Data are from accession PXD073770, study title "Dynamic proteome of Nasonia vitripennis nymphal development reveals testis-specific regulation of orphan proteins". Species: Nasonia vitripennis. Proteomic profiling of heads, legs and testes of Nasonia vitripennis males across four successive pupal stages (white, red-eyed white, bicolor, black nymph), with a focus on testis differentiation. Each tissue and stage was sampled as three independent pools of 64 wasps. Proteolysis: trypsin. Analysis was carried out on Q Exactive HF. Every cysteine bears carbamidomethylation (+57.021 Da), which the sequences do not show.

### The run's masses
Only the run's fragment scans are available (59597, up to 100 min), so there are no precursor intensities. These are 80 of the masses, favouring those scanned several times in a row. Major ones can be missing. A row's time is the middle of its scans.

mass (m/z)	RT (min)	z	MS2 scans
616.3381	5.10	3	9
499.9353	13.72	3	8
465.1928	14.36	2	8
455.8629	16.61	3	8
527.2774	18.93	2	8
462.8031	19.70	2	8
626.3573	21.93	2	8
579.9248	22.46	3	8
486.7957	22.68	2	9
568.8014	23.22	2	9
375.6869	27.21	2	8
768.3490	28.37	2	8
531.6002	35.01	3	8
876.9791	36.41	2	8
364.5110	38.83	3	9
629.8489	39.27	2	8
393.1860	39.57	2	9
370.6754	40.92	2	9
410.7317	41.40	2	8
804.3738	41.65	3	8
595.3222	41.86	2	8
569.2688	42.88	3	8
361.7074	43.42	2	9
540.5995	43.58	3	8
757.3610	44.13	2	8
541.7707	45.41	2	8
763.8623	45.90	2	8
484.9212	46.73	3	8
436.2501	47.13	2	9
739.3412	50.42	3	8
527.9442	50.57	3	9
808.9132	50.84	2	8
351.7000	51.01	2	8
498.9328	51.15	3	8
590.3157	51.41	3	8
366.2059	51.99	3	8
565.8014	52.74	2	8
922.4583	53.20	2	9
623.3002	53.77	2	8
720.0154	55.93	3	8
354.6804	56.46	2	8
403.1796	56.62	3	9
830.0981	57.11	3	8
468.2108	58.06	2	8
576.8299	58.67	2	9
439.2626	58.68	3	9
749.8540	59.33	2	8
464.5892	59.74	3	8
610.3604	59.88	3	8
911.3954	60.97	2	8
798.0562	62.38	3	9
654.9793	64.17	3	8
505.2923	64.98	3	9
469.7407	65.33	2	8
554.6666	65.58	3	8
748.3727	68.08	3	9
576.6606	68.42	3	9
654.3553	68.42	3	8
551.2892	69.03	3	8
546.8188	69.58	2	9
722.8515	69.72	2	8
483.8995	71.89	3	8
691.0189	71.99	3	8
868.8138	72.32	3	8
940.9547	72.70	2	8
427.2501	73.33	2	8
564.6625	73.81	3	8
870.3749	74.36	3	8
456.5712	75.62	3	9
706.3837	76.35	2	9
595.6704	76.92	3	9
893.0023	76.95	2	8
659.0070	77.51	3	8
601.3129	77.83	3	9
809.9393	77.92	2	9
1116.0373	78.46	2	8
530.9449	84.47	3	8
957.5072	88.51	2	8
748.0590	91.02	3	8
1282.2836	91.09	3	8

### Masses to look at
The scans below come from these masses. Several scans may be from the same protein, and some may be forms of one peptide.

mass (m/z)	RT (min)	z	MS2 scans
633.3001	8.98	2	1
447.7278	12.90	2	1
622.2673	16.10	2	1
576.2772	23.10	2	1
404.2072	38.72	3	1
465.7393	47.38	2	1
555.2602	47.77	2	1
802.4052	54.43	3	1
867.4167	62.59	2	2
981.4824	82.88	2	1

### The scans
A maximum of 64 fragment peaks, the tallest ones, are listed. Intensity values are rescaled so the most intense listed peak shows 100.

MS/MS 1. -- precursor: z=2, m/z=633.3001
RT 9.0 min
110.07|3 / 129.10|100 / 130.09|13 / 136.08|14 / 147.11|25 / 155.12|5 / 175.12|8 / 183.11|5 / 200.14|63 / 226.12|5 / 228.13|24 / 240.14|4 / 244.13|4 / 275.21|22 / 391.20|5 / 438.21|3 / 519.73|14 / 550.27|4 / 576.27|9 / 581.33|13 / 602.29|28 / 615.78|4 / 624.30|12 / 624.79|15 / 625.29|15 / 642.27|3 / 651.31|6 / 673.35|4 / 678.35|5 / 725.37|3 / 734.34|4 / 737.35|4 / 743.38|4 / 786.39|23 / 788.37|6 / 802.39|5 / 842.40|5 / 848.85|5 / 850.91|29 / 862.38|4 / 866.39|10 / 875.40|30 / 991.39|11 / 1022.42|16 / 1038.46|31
Top candidate: NLYSHTCDKK
How sure: almost certain
Fragment matches:
110.07,H immonium
129.10,y1-H2O
130.09,y1-NH3
136.08,Y immonium
147.11,y1
200.14,a2
228.13,b2
244.13,internal-DK
275.21,y2
391.20,b3
438.21,y7++
519.73,y8++
550.27,y4
576.27,y9++
624.30,prec-H2O++
624.79,prec-NH3++
651.31,y5
788.37,y6
875.40,y7
991.39,b8
1038.46,y8

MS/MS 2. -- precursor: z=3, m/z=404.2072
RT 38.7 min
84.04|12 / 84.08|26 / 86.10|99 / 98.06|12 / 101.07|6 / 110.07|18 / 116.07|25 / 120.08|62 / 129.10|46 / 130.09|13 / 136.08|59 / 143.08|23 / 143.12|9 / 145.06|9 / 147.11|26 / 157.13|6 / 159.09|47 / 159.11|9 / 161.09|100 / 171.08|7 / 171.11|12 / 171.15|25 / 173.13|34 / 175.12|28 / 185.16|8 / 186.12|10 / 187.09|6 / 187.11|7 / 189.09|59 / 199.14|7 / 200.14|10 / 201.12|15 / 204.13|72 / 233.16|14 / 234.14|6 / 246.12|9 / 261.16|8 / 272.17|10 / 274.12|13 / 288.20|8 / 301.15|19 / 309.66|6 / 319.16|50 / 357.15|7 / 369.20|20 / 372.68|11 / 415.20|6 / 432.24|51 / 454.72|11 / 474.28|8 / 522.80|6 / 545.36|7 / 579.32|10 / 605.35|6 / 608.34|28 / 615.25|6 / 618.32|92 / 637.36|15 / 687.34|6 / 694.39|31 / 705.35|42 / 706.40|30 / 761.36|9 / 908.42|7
Top candidate: TSIFSNHEFK as its M+1 isotope
How sure: about even
Fragment matches:
84.04,E-H2O immonium
84.08,K-NH3 immonium
86.10,L/I immonium
110.07,H immonium
120.08,F immonium
129.10,y1-H2O
130.09,y1-NH3
147.11,y1
161.09,a2
171.08,b2-H2O
189.09,b2
454.72,y7++
761.36,y6
908.42,y7

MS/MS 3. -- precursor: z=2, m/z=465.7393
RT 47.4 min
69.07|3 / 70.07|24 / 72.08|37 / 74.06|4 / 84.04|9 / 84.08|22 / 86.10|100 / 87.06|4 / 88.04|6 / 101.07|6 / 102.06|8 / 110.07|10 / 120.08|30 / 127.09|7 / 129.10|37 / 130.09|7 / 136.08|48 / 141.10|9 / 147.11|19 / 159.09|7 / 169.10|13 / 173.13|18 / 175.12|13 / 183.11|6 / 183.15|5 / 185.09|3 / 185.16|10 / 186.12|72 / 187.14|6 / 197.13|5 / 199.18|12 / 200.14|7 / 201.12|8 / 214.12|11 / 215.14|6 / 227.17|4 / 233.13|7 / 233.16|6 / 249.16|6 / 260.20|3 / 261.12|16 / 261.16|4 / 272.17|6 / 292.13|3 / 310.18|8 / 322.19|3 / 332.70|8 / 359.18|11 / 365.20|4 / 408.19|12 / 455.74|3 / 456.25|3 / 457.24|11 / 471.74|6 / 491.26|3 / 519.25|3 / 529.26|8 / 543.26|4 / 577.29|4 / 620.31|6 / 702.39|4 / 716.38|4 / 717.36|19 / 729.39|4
Top candidate: NVPYFYK
How sure: almost certain
Fragment matches:
70.07,P immonium
72.08,V immonium
84.08,K-NH3 immonium
87.06,a1
120.08,F immonium
129.10,y1-H2O
130.09,y1-NH3
136.08,Y immonium
147.11,y1
186.12,a2
214.12,b2
310.18,y2
359.18,y5++
408.19,internal-PYF
457.24,y3
620.31,y4
717.36,y5

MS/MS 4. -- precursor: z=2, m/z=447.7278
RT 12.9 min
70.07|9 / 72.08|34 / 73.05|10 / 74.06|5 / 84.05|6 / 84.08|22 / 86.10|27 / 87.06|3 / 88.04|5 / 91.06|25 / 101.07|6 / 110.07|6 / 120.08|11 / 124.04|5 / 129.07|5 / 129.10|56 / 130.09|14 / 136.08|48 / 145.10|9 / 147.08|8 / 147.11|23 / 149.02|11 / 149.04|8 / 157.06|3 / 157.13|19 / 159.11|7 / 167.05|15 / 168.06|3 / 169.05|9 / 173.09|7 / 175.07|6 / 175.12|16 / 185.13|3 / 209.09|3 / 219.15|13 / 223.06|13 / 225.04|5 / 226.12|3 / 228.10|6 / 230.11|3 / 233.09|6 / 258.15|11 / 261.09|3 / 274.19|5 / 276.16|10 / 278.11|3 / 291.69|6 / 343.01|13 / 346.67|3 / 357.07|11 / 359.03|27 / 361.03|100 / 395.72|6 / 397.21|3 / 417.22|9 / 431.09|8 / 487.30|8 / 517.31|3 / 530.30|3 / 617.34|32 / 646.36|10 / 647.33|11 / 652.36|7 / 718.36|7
Top candidate: YNSINQR
How sure: highly likely
Fragment matches:
84.05,Q-NH3 immonium
86.10,L/I immonium
87.06,N immonium
101.07,Q immonium
136.08,Y immonium
175.12,y1
261.09,b2-NH3
278.11,b2
417.22,y3
530.30,y4
617.34,y5

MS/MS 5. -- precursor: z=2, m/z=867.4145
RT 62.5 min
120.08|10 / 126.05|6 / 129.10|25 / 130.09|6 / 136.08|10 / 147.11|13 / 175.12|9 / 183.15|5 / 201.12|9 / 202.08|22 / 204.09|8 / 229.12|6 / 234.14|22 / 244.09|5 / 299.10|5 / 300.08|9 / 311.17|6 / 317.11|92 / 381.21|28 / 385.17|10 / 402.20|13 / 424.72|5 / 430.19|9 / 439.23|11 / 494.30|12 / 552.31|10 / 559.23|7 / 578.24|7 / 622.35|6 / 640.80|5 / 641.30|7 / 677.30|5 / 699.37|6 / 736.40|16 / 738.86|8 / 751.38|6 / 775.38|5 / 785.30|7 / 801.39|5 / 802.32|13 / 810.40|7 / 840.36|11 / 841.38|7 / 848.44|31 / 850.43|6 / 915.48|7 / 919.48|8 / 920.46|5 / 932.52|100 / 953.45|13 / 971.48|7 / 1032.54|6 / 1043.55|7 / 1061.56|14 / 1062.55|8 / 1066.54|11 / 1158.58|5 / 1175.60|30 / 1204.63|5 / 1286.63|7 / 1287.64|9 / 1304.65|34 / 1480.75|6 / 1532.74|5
Top candidate: SNDIENEPVNQIFSK
How sure: highly likely
Fragment matches:
120.08,F immonium
129.10,y1-H2O
130.09,y1-NH3
147.11,y1
201.12,internal-DI-CO
202.08,b2
229.12,internal-DI
234.14,y2
244.09,internal-EN
299.10,b3-H2O
300.08,b3-NH3
311.17,internal-PVN
317.11,b3
381.21,y3
402.20,a4
430.19,b4
439.23,internal-PVNQ
494.30,y4
552.31,internal-PVNQI
559.23,b5
736.40,y6
785.30,b7-NH3
802.32,b7
932.52,y8
1043.55,y9-H2O
1061.56,y9
1158.58,y10-NH3
1175.60,y10
1286.63,y11-H2O
1287.64,y11-H2O M+1
1304.65,y11
1532.74,y13
Looks chimeric with: YSNSDVIIYVGCGER, 2+, precursor 866.40. Ions: y1 175.12, y5 578.24, y6 677.30, y7 840.36, y8 953.45, y9 1066.54

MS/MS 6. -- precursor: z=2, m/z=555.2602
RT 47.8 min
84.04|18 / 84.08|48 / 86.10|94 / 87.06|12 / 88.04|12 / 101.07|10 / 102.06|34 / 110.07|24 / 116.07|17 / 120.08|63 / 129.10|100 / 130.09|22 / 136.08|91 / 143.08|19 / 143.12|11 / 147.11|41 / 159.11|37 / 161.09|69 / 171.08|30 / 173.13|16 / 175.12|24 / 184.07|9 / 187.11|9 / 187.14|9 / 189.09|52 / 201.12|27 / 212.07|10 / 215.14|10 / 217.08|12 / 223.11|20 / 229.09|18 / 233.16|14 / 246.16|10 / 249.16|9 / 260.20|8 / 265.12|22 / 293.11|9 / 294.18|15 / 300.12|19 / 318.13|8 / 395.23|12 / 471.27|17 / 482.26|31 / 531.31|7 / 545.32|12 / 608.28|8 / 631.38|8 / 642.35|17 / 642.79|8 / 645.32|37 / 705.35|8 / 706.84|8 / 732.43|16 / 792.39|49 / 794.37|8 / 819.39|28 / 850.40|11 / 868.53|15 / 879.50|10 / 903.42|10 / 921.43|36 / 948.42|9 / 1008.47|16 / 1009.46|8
Top candidate: TSEFYSTFK
How sure: almost certain
Fragment matches:
84.04,E-H2O immonium
84.08,K-NH3 immonium
102.06,E immonium
120.08,F immonium
129.10,y1-H2O
130.09,y1-NH3
136.08,Y immonium
147.11,y1
161.09,a2
171.08,b2-H2O
189.09,b2
217.08,internal-SE
294.18,y2
300.12,b3-H2O
318.13,b3
395.23,y3
482.26,y4
645.32,y5
792.39,y6
903.42,y7-H2O
921.43,y7
1008.47,y8

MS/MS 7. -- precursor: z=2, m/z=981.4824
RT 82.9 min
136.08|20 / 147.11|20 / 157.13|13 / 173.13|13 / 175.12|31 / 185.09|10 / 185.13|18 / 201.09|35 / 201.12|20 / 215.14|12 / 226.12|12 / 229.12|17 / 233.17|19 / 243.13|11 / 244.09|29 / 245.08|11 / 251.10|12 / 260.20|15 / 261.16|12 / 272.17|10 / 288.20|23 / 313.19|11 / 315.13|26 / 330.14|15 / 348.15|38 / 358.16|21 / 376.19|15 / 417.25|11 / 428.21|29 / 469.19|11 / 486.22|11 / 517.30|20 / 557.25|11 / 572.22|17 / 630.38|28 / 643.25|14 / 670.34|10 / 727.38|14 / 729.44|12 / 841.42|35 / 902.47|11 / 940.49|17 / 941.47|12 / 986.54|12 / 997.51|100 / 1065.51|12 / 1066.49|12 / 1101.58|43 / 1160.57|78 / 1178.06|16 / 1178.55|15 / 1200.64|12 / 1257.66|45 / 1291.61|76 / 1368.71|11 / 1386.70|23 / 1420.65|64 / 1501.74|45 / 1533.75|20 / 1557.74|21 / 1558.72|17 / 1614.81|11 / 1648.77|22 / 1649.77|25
Top candidate: EAFLDEGVDEQVLQELK
How sure: highly likely
Fragment matches:
147.11,y1
201.09,b2
260.20,y2
330.14,b3-H2O
348.15,b3
358.16,internal-LDE
376.19,internal-FLD
517.30,y4
630.38,y5
729.44,y6
986.54,y8
1101.58,y9
1200.64,y10
1257.66,y11
1386.70,y12
1501.74,y13
1614.81,y14
Looks chimeric with: IAQDLEMYGVNYFEIR, 2+, precursor 980.98. Ions: y1 175.12, b2 185.13, y2 288.20, b3 313.19, y3 417.25, b4 428.21, b6 670.34, y5 727.38, y6 841.42, y7 940.49, y8 997.51, y9 1160.57, y10 1291.61, y11 1420.65

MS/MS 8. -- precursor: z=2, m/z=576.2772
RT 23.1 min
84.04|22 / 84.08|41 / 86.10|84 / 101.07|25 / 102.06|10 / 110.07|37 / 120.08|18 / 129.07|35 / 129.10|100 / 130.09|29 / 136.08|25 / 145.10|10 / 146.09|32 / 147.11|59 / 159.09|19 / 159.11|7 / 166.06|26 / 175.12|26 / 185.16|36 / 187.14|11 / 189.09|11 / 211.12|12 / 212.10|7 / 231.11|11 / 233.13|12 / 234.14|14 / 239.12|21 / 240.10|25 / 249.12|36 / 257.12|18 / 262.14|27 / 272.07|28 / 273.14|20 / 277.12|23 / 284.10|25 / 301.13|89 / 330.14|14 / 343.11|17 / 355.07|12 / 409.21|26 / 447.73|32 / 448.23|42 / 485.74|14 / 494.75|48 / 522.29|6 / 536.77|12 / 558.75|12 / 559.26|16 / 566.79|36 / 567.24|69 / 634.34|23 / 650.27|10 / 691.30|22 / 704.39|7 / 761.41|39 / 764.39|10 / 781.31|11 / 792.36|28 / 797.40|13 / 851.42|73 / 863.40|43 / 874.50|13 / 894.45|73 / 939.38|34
Top candidate: YHSNQIFDK
How sure: almost certain
Fragment matches:
84.04,Q-NH3 immonium
84.08,K-NH3 immonium
86.10,L/I immonium
101.07,Q immonium
110.07,H immonium
120.08,F immonium
129.10,y1-H2O
130.09,y1-NH3
136.08,Y immonium
147.11,y1
262.14,y2
273.14,a2
301.13,b2
330.14,internal-SNQ
409.21,y3
485.74,y8-H2O++
494.75,y8++
522.29,y4
764.39,y6
851.42,y7

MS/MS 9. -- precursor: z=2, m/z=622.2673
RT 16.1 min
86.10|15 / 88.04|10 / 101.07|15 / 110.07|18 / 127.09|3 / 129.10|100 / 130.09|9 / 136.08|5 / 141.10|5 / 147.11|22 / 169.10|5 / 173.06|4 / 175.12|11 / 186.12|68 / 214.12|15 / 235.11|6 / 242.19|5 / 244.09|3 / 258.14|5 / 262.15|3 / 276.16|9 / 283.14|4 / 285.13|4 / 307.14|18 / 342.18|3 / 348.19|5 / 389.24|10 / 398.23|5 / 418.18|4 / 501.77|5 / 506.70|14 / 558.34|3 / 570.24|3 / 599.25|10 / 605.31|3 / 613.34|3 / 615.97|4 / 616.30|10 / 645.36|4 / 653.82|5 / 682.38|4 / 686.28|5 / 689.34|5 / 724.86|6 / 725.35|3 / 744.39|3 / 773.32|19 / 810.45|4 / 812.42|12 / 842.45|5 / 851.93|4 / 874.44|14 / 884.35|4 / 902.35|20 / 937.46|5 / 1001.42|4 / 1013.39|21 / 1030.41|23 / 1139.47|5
Top candidate: NVQESSYECK
How sure: almost certain
Fragment matches:
101.07,Q immonium
129.10,y1-H2O
130.09,y1-NH3
136.08,Y immonium
147.11,y1
186.12,a2
214.12,b2
307.14,y2
342.18,b3
418.18,y3-H2O
506.70,y8-H2O++
599.25,y4
686.28,y5
773.32,y6
884.35,y7-H2O
902.35,y7
1013.39,y8-NH3
1030.41,y8

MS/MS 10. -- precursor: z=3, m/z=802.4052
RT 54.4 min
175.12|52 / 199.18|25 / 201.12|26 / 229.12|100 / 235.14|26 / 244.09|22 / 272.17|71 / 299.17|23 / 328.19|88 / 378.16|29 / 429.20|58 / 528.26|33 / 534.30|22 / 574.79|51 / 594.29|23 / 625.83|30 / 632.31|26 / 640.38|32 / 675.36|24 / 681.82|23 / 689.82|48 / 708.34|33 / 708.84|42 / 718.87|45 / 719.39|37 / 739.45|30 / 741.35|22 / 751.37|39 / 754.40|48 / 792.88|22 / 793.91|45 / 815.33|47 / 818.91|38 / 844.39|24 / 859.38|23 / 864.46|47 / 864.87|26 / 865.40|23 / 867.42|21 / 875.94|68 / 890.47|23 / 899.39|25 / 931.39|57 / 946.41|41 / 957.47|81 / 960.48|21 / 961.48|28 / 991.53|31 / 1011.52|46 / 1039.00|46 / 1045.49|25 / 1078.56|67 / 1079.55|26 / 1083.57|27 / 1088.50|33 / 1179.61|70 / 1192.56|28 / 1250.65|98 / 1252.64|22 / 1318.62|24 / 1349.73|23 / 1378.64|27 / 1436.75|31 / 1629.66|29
Top candidate: IDVYYNEASVATSTNGGKYVPR as its M+1 isotope
How sure: almost certain
Fragment matches:
175.12,y1
201.12,a2
229.12,b2
244.09,internal-NE
272.17,y2
328.19,b3
378.16,internal-DVY
534.30,y4
625.83,y12++
675.36,y13++
718.87,y14++
754.40,y15++
818.91,y16++
867.42,y17-NH3++
875.94,y17++
890.47,y8
957.47,y18++
991.53,y9
1039.00,y19++
1078.56,y10
1179.61,y11
1250.65,y12
1349.73,y13
1436.75,y14

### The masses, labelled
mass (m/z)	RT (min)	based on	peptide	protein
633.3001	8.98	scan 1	NLYSHTCDKK	Uncharacterized protein (A0A7M7IUA6)
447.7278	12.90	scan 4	YNSINQR	Uncharacterized protein (A0A7M7IUA6)
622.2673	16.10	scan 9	NVQESSYECK	Uncharacterized protein (A0A7M7IUA6)
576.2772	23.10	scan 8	YHSNQIFDK	Uncharacterized protein (A0A7M7IUA6)
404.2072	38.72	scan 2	TSIFSNHEFK as its M+1 isotope (only a guess)	Uncharacterized protein (A0A7M7IUA6), if the peptide is right
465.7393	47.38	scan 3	NVPYFYK	Uncharacterized protein (A0A7M7IUA6)
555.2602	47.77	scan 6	TSEFYSTFK	Uncharacterized protein (A0A7M7IUA6)
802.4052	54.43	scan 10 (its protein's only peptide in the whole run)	IDVYYNEASVATSTNGGKYVPR as its M+1 isotope	Tubulin beta chain (A0A7M7GDN9) (rests on one peptide)
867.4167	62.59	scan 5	SNDIENEPVNQIFSK	Uncharacterized protein (A0A7M7IUA6)
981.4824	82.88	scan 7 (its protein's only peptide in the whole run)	EAFLDEGVDEQVLQELK	Transcription initiation factor IIA subunit 1 (A0A7M7QD14) (rests on one peptide)

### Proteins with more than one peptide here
- Scans 1, 3, 4, 5, 6, 8 and 9: 7 peptides of Uncharacterized protein (A0A7M7IUA6). These scans cover residues 56-75, 90-98, 159-173, 383-389, 421-427 and 434-442 of its 778 residues. Scan 2 may belong here too.